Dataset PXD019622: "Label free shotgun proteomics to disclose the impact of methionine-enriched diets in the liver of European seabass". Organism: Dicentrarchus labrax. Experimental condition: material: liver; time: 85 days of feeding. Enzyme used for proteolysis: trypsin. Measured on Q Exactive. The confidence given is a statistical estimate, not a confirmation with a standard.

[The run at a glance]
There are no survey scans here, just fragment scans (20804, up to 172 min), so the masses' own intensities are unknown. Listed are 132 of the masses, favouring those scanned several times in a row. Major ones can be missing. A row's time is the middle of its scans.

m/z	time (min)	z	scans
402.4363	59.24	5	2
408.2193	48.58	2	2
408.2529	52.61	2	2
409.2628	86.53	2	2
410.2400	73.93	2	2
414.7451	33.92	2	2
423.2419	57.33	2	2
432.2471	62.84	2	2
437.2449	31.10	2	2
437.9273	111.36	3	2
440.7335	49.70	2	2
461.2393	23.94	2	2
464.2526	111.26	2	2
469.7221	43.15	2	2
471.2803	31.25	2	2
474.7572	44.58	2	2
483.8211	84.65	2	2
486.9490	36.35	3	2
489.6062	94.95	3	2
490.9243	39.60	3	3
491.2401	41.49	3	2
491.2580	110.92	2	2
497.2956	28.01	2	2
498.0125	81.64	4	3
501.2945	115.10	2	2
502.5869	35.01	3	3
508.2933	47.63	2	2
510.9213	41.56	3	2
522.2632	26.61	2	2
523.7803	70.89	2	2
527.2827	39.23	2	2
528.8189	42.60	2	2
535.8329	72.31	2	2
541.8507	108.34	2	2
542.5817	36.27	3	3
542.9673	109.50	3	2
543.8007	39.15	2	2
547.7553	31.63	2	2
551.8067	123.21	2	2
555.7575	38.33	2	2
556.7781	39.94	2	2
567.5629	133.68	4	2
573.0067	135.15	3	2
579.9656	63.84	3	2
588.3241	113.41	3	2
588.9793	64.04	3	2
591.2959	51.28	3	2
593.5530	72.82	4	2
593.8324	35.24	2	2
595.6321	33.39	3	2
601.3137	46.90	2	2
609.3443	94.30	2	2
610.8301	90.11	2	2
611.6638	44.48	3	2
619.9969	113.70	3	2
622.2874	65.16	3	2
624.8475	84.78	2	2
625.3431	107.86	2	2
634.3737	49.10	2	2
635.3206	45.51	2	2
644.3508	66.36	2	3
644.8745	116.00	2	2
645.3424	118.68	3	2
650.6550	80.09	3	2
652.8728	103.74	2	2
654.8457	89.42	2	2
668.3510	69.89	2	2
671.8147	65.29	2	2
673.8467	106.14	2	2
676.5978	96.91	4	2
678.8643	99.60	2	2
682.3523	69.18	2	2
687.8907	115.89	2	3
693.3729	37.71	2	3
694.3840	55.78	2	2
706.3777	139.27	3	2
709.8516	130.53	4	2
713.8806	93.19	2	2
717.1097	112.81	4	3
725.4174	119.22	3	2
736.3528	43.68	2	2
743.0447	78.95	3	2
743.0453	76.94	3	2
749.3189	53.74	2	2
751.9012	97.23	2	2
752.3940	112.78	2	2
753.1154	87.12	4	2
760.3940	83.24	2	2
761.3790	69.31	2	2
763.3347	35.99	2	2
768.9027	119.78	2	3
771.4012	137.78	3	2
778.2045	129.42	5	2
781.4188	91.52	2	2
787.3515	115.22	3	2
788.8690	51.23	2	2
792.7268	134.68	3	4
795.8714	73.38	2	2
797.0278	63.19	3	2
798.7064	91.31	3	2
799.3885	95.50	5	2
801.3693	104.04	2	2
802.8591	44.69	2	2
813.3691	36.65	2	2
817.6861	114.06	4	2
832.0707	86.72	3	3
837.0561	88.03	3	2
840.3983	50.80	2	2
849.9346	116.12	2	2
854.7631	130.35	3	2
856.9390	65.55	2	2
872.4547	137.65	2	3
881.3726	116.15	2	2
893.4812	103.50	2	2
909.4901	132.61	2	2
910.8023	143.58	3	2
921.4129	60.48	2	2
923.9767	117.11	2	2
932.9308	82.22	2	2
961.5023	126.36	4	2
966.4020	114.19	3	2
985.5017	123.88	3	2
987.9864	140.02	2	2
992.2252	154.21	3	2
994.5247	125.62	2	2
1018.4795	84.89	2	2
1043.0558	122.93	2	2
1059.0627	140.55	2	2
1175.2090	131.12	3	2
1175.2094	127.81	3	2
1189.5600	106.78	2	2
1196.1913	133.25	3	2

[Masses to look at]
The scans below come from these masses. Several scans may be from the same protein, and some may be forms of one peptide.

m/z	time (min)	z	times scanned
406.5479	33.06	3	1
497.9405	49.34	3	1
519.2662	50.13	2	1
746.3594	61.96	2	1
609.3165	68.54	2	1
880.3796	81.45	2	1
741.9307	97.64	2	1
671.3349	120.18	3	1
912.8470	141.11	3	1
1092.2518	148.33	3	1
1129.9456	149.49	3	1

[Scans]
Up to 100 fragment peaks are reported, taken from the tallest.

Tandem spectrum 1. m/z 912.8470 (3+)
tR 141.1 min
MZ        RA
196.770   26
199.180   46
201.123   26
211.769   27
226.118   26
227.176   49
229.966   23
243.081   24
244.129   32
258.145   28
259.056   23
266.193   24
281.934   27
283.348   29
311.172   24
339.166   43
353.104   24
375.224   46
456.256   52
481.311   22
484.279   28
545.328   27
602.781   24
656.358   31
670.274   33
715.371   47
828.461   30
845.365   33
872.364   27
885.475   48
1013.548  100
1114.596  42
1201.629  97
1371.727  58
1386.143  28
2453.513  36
What it could be:
#1 LIQELKPTLSELGISTPEELGIDKL - 90%
What each peak is: {"375.224": "y(3)", "545.328": "y(5)", "1013.548": "y(9)", "1114.596": "y(10)", "1201.629": "y(11)", "1371.727": "y(13)", "227.176": "b(2)", "484.279": "b(4)", "199.180": "a(2)", "258.145": "GIS internal"}

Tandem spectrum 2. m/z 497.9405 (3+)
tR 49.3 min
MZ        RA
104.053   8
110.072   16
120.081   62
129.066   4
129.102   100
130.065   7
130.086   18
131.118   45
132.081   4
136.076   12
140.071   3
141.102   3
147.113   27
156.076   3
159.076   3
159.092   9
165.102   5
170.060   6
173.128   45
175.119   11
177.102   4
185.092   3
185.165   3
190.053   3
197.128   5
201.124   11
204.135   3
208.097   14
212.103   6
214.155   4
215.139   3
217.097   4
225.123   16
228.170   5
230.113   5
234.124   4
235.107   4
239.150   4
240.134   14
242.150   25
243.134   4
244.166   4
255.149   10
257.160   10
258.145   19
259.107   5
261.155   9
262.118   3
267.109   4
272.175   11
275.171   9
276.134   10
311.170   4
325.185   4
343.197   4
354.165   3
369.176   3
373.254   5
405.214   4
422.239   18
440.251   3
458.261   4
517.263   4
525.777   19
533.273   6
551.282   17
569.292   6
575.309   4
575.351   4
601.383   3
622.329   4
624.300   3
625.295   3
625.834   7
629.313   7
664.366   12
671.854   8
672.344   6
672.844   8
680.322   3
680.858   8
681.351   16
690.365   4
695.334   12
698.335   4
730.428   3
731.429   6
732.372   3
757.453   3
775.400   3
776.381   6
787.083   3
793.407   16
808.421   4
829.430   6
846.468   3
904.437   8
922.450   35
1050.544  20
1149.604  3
What it could be:
#1 LQTVKEELEFQK - 99%
What each peak is: {"147.113": "y(1)", "275.171": "y(2)", "422.239": "y(3)", "551.282": "y(4)", "664.366": "y(5)", "793.407": "y(6)", "922.450": "y(7)", "1050.544": "y(8)", "525.777": "y(8)++", "1149.604": "y(9)", "575.309": "y(9)++", "625.834": "y(10)++", "242.150": "b(2)", "343.197": "b(3)", "129.102": "y(1)-H2O", "130.086": "y(1)-NH3", "257.160": "y(2)-H2O", "258.145": "y(2)-NH3", "405.214": "y(3)-NH3", "533.273": "y(4)-H2O", "775.400": "y(6)-H2O", "776.381": "y(6)-NH3", "904.437": "y(7)-H2O", "517.263": "y(8)-NH3++", "680.858": "y(11)-H2O++", "681.351": "y(11)-NH3++", "225.123": "b(2)-NH3", "325.185": "b(3)-H2O", "214.155": "a(2)", "173.128": "TV-CO internal", "201.124": "TV internal", "212.103": "QT-H2O internal", "215.139": "EL-CO internal", "228.170": "VK internal", "230.113": "QT internal", "243.134": "EL internal", "276.134": "FQ internal", "458.261": "TVKE internal", "120.081": "imm(F)"}

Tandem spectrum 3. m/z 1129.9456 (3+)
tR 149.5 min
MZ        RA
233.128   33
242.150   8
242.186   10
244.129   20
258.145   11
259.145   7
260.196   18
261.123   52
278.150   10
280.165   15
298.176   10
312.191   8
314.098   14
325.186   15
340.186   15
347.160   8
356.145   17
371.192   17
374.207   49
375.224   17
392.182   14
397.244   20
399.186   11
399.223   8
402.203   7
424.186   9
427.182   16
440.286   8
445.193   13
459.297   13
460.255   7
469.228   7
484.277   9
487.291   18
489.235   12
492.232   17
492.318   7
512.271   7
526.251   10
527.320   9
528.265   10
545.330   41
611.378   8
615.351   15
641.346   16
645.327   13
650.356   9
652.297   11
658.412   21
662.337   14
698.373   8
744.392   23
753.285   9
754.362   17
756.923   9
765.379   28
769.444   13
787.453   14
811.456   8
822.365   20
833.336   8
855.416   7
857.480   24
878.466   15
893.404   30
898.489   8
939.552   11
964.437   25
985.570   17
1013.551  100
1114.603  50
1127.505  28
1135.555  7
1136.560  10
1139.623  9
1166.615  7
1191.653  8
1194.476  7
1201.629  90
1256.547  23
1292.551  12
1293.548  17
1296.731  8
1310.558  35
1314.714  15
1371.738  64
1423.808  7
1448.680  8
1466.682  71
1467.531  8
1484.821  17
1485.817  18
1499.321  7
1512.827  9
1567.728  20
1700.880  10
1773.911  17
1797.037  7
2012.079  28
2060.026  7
Against scan 1, this peptide measures about 651.30 Da heavier. Recurring here: scan 1's y(3), y(5), y(9), y(10), y(11) and y(13). Shifted by that mass: that scan's b(2) to 878.466 (b(7) here).
What it could be:
#1 DIYPYLIQELKPTLSELGISTPEELGIDKL - 99%
What each peak is: {"260.196": "y(2)", "375.224": "y(3)", "545.330": "y(5)", "658.412": "y(6)", "787.453": "y(7)", "1013.551": "y(9)", "1114.603": "y(10)", "1201.629": "y(11)", "1314.714": "y(12)", "1371.738": "y(13)", "1484.821": "y(14)", "1700.880": "y(16)", "2012.079": "y(19)", "1191.653": "y(22)++", "392.182": "b(3)", "489.235": "b(4)", "652.297": "b(5)", "765.379": "b(6)", "878.466": "b(7)", "242.186": "y(2)-H2O", "527.320": "y(5)-H2O", "769.444": "y(7)-H2O", "898.489": "y(8)-H2O", "258.145": "GIS internal", "312.191": "PTL internal", "356.145": "PEE internal", "371.192": "IQE internal", "374.207": "IYP internal", "399.223": "PTLS internal", "424.186": "YPY internal", "440.286": "LKPT internal", "469.228": "PEEL internal", "484.277": "LIQE internal", "487.291": "PYLI internal", "526.251": "PEELG internal", "528.265": "PTLSE internal", "615.351": "PYLIQ internal", "641.346": "PTLSEL internal", "744.392": "PYLIQE internal", "1485.817": "y(14) isotope"}
Probably mixed in: EDSILC[Carbamidomethyl]DYTNVPTVVLTPLEYAAC[Carbamidomethyl]GLSEEK [z=3] - b(4) 445.193, y(4) 492.232, y(6) 662.337, y(7) 822.365, b(7) 833.336, y(8) 893.404, y(9) 964.437, y(10) 1127.505, y(11) 1256.547, b(11) 1310.558, y(13) 1466.682, y(14) 1567.728

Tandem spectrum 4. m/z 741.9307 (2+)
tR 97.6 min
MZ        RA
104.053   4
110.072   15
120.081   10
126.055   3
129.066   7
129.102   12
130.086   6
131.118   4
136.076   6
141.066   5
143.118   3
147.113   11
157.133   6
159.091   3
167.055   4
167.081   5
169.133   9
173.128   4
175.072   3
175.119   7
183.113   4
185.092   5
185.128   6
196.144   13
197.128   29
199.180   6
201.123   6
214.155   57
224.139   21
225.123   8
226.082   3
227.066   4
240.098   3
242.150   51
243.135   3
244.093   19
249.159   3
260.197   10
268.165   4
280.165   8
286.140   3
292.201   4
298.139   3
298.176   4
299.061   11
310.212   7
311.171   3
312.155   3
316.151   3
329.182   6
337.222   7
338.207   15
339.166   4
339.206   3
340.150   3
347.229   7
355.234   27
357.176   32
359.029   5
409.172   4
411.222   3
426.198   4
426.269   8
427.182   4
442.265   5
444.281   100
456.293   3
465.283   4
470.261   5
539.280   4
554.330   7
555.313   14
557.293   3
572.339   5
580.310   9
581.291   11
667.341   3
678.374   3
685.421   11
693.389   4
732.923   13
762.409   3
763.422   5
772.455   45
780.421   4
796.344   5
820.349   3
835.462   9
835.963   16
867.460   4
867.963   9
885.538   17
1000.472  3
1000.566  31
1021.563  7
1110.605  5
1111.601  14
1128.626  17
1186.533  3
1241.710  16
What it could be:
#1 QLIQDISLQPSLK - 99%
What each peak is: {"147.113": "y(1)", "260.197": "y(2)", "347.229": "y(3)", "444.281": "y(4)", "572.339": "y(5)", "685.421": "y(6)", "772.455": "y(7)", "885.538": "y(8)", "1000.566": "y(9)", "1128.626": "y(10)", "1241.710": "y(11)", "242.150": "b(2)", "355.234": "b(3)", "129.102": "y(1)-H2O", "130.086": "y(1)-NH3", "426.269": "y(4)-H2O", "554.330": "y(5)-H2O", "555.313": "y(5)-NH3", "1110.605": "y(10)-H2O", "1111.601": "y(10)-NH3", "224.139": "b(2)-H2O", "225.123": "b(2)-NH3", "337.222": "b(3)-H2O", "338.207": "b(3)-NH3", "465.283": "b(4)-H2O", "580.310": "b(5)-H2O", "581.291": "b(5)-NH3", "693.389": "b(6)-H2O", "780.421": "b(7)-H2O", "1021.563": "b(9)-H2O", "214.155": "a(2)", "732.923": "precursor-H2O++", "167.081": "PS-H2O internal", "173.128": "IS-CO internal", "183.113": "IS-H2O internal", "185.092": "PS internal", "201.123": "IS internal", "244.093": "QD internal", "280.165": "PSL-H2O internal", "298.139": "DIS-H2O internal", "298.176": "PSL internal", "311.171": "SLQ-H2O internal", "316.151": "DIS internal", "329.182": "SLQ internal", "357.176": "IQD internal", "442.265": "ISLQ internal", "470.261": "LIQD internal"}

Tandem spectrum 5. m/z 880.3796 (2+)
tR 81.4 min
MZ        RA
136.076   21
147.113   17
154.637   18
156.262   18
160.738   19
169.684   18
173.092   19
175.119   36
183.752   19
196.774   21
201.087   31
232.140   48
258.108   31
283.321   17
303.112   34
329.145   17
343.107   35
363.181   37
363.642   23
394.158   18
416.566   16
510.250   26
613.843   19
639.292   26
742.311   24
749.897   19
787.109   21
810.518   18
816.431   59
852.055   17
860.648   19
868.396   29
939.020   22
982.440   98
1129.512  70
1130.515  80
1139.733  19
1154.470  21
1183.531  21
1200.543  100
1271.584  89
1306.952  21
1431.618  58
What it could be:
#1 AEQC[Carbamidomethyl]AAFNTQEFMGR - 99%
What each peak is: {"175.119": "y(1)", "232.140": "y(2)", "363.181": "y(3)", "510.250": "y(4)", "639.292": "y(5)", "868.396": "y(7)", "982.440": "y(8)", "1129.512": "y(9)", "1200.543": "y(10)", "1271.584": "y(11)", "1431.618": "y(12)", "201.087": "b(2)", "329.145": "b(3)", "173.092": "a(2)", "258.108": "EQ internal", "303.112": "C[Carbamidomethyl]AA internal", "1130.515": "y(9) isotope"}

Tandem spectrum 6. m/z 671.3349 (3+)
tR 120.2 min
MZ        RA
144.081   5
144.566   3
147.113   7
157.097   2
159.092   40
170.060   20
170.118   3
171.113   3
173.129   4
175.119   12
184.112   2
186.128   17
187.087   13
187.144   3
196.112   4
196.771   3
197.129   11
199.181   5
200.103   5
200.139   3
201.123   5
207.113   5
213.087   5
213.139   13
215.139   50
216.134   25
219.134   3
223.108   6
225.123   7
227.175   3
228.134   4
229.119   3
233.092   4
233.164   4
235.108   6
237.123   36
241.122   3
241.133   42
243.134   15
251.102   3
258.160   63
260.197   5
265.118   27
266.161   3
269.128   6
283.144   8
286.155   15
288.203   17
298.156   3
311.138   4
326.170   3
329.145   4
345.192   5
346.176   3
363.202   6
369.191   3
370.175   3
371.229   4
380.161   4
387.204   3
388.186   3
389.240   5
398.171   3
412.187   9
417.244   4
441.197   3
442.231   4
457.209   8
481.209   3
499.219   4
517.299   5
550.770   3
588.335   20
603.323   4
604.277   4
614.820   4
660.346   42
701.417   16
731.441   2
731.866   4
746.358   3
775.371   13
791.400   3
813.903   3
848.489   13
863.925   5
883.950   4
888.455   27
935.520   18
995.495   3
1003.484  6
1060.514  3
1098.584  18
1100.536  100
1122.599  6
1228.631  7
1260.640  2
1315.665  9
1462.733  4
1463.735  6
What it could be:
#1 WVTYFSKPDIDGWELR - 99%
What each peak is: {"175.119": "y(1)", "288.203": "y(2)", "417.244": "y(3)", "603.323": "y(4)", "660.346": "y(5)", "775.371": "y(6)", "388.186": "y(6)++", "888.455": "y(7)", "1003.484": "y(8)", "1100.536": "y(9)", "550.770": "y(9)++", "1228.631": "y(10)", "614.820": "y(10)++", "1315.665": "y(11)", "1462.733": "y(12)", "731.866": "y(12)++", "863.925": "y(14)++", "286.155": "b(2)", "387.204": "b(3)", "369.191": "b(3)-H2O", "258.160": "a(2)", "326.170": "PDI internal", "345.192": "FSK-H2O internal", "363.202": "FSK internal", "380.161": "YFS-H2O internal", "398.171": "YFS internal", "412.187": "TYF internal", "441.197": "PDID internal", "499.219": "TYFS internal", "159.092": "imm(W)", "1463.735": "y(12) isotope"}

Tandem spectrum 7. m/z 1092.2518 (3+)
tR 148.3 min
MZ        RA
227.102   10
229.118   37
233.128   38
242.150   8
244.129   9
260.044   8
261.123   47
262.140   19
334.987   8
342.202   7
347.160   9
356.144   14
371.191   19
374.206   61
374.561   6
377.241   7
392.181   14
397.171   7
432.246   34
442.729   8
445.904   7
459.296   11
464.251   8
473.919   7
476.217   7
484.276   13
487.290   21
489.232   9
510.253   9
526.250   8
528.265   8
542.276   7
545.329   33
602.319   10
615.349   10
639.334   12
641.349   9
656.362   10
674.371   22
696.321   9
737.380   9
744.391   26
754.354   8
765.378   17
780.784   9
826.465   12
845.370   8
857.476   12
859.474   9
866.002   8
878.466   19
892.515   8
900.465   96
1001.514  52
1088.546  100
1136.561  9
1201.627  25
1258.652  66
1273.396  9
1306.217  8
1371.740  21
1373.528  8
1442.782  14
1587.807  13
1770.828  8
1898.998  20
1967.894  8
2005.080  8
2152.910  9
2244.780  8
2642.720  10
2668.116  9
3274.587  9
Compared with scan 3, the neutral mass is about 113.08 Da lighter. Shared peaks include that scan's b(3), b(4), b(6) and b(7). Moved by the same mass: scan 3's y(3) to 262.140 (y(2) here), y(5) to 432.246 (y(4) here), y(6) to 545.329 (y(5) here), y(7) to 674.371 (y(6) here), y(9) to 900.465 (y(8) here).
What it could be:
#1 DIYPYLIQELKPTLSELGISTPEELGIDK - 98%
What each peak is: {"262.140": "y(2)", "432.246": "y(4)", "545.329": "y(5)", "674.371": "y(6)", "900.465": "y(8)", "1001.514": "y(9)", "1088.546": "y(10)", "1201.627": "y(11)", "1258.652": "y(12)", "1371.740": "y(13)", "1587.807": "y(15)", "1898.998": "y(18)", "229.118": "b(2)", "392.181": "b(3)", "489.232": "b(4)", "765.378": "b(6)", "878.466": "b(7)", "244.129": "y(2)-H2O", "656.362": "y(6)-H2O", "227.102": "PE internal", "233.128": "YP-CO internal", "242.150": "IQ internal", "261.123": "YP internal", "356.144": "PEE internal", "371.191": "IQE internal", "374.206": "IYP internal", "484.276": "LIQE internal", "487.290": "PYLI internal", "526.250": "PEELG internal", "528.265": "PTLSE internal", "615.349": "PYLIQ internal", "639.334": "PEELGI internal", "641.349": "PTLSEL internal", "744.391": "PYLIQE internal"}

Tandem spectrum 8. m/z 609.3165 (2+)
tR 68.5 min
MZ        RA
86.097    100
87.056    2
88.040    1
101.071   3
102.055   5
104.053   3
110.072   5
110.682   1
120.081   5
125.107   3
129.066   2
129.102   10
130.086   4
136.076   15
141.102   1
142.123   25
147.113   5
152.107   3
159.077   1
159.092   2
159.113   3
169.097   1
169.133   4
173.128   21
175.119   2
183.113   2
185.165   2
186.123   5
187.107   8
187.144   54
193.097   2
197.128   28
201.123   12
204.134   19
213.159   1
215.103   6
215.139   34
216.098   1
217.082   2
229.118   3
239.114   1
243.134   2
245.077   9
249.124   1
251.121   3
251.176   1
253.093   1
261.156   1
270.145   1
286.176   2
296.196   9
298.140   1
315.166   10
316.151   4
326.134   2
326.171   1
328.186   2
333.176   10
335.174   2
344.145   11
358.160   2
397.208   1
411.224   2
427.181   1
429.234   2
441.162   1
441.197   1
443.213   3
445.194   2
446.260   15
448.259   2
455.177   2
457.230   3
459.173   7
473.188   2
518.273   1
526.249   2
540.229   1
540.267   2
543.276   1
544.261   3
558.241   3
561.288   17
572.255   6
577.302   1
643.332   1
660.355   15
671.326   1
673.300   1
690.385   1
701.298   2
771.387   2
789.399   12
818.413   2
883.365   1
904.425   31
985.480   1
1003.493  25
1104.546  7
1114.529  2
What it could be:
#1 ITVDEVDLEGK - 99%
What each peak is: {"147.113": "y(1)", "204.134": "y(2)", "333.176": "y(3)", "446.260": "y(4)", "561.288": "y(5)", "660.355": "y(6)", "789.399": "y(7)", "904.425": "y(8)", "1003.493": "y(9)", "1104.546": "y(10)", "215.139": "b(2)", "429.234": "b(4)", "129.102": "y(1)-H2O", "130.086": "y(1)-NH3", "186.123": "y(2)-H2O", "187.107": "y(2)-NH3", "315.166": "y(3)-H2O", "316.151": "y(3)-NH3", "543.276": "y(5)-H2O", "544.261": "y(5)-NH3", "643.332": "y(6)-NH3", "771.387": "y(7)-H2O", "985.480": "y(9)-H2O", "197.128": "b(2)-H2O", "296.196": "b(3)-H2O", "411.224": "b(4)-H2O", "540.267": "b(5)-H2O", "187.144": "a(2)", "173.128": "TV-CO internal", "183.113": "TV-H2O internal", "201.123": "TV internal", "215.103": "VD internal", "217.082": "DE-CO internal", "229.118": "EV internal", "243.134": "LE internal", "245.077": "DE internal", "326.134": "VDE-H2O internal", "328.186": "VDL internal", "344.145": "VDE internal", "358.160": "DLE internal", "443.213": "VDEV internal", "445.194": "TVDE internal", "457.230": "EVDL internal", "459.173": "DEVD internal", "86.097": "imm(L/I)", "88.040": "imm(D)", "102.055": "imm(E)"}

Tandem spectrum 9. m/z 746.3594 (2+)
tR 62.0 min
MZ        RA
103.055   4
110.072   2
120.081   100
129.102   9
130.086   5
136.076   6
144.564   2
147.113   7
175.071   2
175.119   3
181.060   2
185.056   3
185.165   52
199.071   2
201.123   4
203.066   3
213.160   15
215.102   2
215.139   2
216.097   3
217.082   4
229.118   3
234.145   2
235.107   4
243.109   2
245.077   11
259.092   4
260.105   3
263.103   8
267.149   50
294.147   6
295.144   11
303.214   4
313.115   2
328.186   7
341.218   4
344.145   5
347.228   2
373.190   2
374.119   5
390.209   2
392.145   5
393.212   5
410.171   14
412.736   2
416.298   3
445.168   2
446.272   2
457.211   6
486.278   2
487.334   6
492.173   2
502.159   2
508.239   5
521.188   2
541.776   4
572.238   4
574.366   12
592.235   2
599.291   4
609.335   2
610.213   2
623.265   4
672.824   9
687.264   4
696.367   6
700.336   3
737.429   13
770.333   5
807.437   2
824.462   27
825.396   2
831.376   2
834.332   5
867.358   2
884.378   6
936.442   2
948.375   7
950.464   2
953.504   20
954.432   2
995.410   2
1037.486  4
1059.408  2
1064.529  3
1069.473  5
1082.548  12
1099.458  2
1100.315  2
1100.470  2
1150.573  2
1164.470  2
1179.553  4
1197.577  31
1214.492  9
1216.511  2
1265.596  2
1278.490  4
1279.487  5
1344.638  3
What it could be:
#1 FFDEESYSALRK - 99%
What each peak is: {"147.113": "y(1)", "303.214": "y(2)", "416.298": "y(3)", "487.334": "y(4)", "574.366": "y(5)", "737.429": "y(6)", "824.462": "y(7)", "412.736": "y(7)++", "953.504": "y(8)", "1082.548": "y(9)", "541.776": "y(9)++", "1197.577": "y(10)", "599.291": "y(10)++", "1344.638": "y(11)", "672.824": "y(11)++", "295.144": "b(2)", "410.171": "b(3)", "129.102": "y(1)-H2O", "130.086": "y(1)-NH3", "807.437": "y(7)-NH3", "1064.529": "y(9)-H2O", "1179.553": "y(10)-H2O", "267.149": "a(2)", "199.071": "ES-H2O internal", "217.082": "ES internal", "235.107": "FD-CO internal", "245.077": "DE internal", "259.092": "EE internal", "263.103": "FD internal", "374.119": "DEE internal", "392.145": "FDE internal", "521.188": "FDEE internal", "120.081": "imm(F)", "136.076": "imm(Y)"}

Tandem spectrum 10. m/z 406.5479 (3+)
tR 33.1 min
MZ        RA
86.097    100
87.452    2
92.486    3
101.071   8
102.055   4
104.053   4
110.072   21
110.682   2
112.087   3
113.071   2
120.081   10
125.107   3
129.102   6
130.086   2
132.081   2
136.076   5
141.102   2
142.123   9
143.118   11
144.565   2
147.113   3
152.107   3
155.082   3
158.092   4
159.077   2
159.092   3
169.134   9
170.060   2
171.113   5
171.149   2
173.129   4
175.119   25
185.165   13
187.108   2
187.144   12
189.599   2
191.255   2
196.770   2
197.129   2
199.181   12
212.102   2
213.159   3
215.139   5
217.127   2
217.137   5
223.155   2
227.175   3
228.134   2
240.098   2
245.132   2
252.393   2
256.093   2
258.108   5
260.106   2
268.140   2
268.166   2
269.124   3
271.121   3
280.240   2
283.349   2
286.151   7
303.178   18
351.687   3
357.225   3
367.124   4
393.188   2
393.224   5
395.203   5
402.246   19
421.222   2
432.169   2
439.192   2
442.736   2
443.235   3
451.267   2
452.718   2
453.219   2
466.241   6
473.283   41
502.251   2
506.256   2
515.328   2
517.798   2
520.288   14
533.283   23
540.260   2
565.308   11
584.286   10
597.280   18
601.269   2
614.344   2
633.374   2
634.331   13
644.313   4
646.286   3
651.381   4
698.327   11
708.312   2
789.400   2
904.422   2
Same neutral mass as scan 8, in a different charge state, but 35 min earlier. Recurring here: that scan's b(2), y(1), y(7) and y(8).
What it could be:
#1 ITVDEVDLEGK - 80%
#2 something unlisted - 20%
What each peak is: {"147.113": "y(1)", "789.400": "y(7)", "395.203": "y(7)++", "904.422": "y(8)", "452.718": "y(8)++", "502.251": "y(9)++", "215.139": "b(2)", "129.102": "y(1)-H2O", "130.086": "y(1)-NH3", "187.108": "y(2)-NH3", "197.129": "b(2)-H2O", "187.144": "a(2)", "86.097": "imm(L/I)", "102.055": "imm(E)", "453.219": "y(8)++ isotope"}

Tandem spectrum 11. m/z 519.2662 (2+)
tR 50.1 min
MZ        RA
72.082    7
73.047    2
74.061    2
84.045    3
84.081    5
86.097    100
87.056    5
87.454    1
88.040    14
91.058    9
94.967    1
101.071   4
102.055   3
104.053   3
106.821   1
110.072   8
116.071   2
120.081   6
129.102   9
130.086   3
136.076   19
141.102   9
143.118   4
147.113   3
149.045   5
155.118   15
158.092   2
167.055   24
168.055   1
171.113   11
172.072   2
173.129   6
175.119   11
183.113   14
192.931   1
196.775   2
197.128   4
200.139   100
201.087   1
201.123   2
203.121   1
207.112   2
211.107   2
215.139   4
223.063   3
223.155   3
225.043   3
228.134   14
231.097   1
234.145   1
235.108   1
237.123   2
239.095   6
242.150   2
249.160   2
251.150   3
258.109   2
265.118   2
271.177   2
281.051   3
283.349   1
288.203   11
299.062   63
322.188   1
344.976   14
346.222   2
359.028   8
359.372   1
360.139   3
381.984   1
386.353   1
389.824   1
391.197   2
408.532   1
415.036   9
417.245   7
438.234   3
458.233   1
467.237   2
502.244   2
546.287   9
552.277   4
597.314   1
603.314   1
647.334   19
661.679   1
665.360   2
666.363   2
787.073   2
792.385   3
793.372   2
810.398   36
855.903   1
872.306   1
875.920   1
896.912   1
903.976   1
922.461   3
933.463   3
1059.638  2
What it could be:
#1 NIYTEELR - 99%
What each peak is: {"175.119": "y(1)", "288.203": "y(2)", "417.245": "y(3)", "546.287": "y(4)", "647.334": "y(5)", "810.398": "y(6)", "228.134": "b(2)", "391.197": "b(3)", "158.092": "y(1)-NH3", "271.177": "y(2)-NH3", "792.385": "y(6)-H2O", "793.372": "y(6)-NH3", "211.107": "b(2)-NH3", "87.056": "a(1)", "200.139": "a(2)", "231.097": "TE internal", "237.123": "YT-CO internal", "265.118": "YT internal", "360.139": "TEE internal", "74.061": "imm(T)", "84.045": "imm(E-H2O)", "86.097": "imm(L/I)", "102.055": "imm(E)", "136.076": "imm(Y)"}

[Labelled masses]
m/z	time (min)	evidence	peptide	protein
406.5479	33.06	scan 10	ITVDEVDLEGK (uncertain)	Lamin A/C (A0A8C4EMZ1), if the peptide is right
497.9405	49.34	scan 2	LQTVKEELEFQK	Lamin A/C (A0A8C4EMZ1)
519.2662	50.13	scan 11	NIYTEELR	Lamin A/C (A0A8C4EMZ1)
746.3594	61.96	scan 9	FFDEESYSALRK	Translocon-associated protein subunit delta (A0A8C4I5K4)
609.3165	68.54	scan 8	ITVDEVDLEGK	Lamin A/C (A0A8C4EMZ1)
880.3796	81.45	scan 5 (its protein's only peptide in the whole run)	AEQC[Carbamidomethyl]AAFNTQEFMGR	PLAC domain-containing protein (A0A8C4E9K7) (rests on one peptide)
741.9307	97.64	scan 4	QLIQDISLQPSLK	ido1
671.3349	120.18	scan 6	WVTYFSKPDIDGWELR	Cytochrome c oxidase subunit 5A, mitochondrial (A0A8C4NX19)
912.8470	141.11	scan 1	LIQELKPTLSELGISTPEELGIDKL	Cytochrome c oxidase subunit 5A, mitochondrial (A0A8C4NX19)
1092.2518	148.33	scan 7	DIYPYLIQELKPTLSELGISTPEELGIDK	Cytochrome c oxidase subunit 5A, mitochondrial (A0A8C4NX19)
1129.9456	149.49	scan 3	DIYPYLIQELKPTLSELGISTPEELGIDKL	Cytochrome c oxidase subunit 5A, mitochondrial (A0A8C4NX19)

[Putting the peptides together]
- Scans 1, 3, 6 and 7: 4 peptides of Cytochrome c oxidase subunit 5A, mitochondrial (LOC127352107, A0A8C4NX19). These scans cover residues 59-74 and 124-153 of its 153 residues.
- Scans 2, 8 and 11: 3 peptides of Lamin A/C (LOC127367327, A0A8C4EMZ1). These scans cover residues 193-212 and 463-473 of its 654 residues. Scan 10 may belong here too.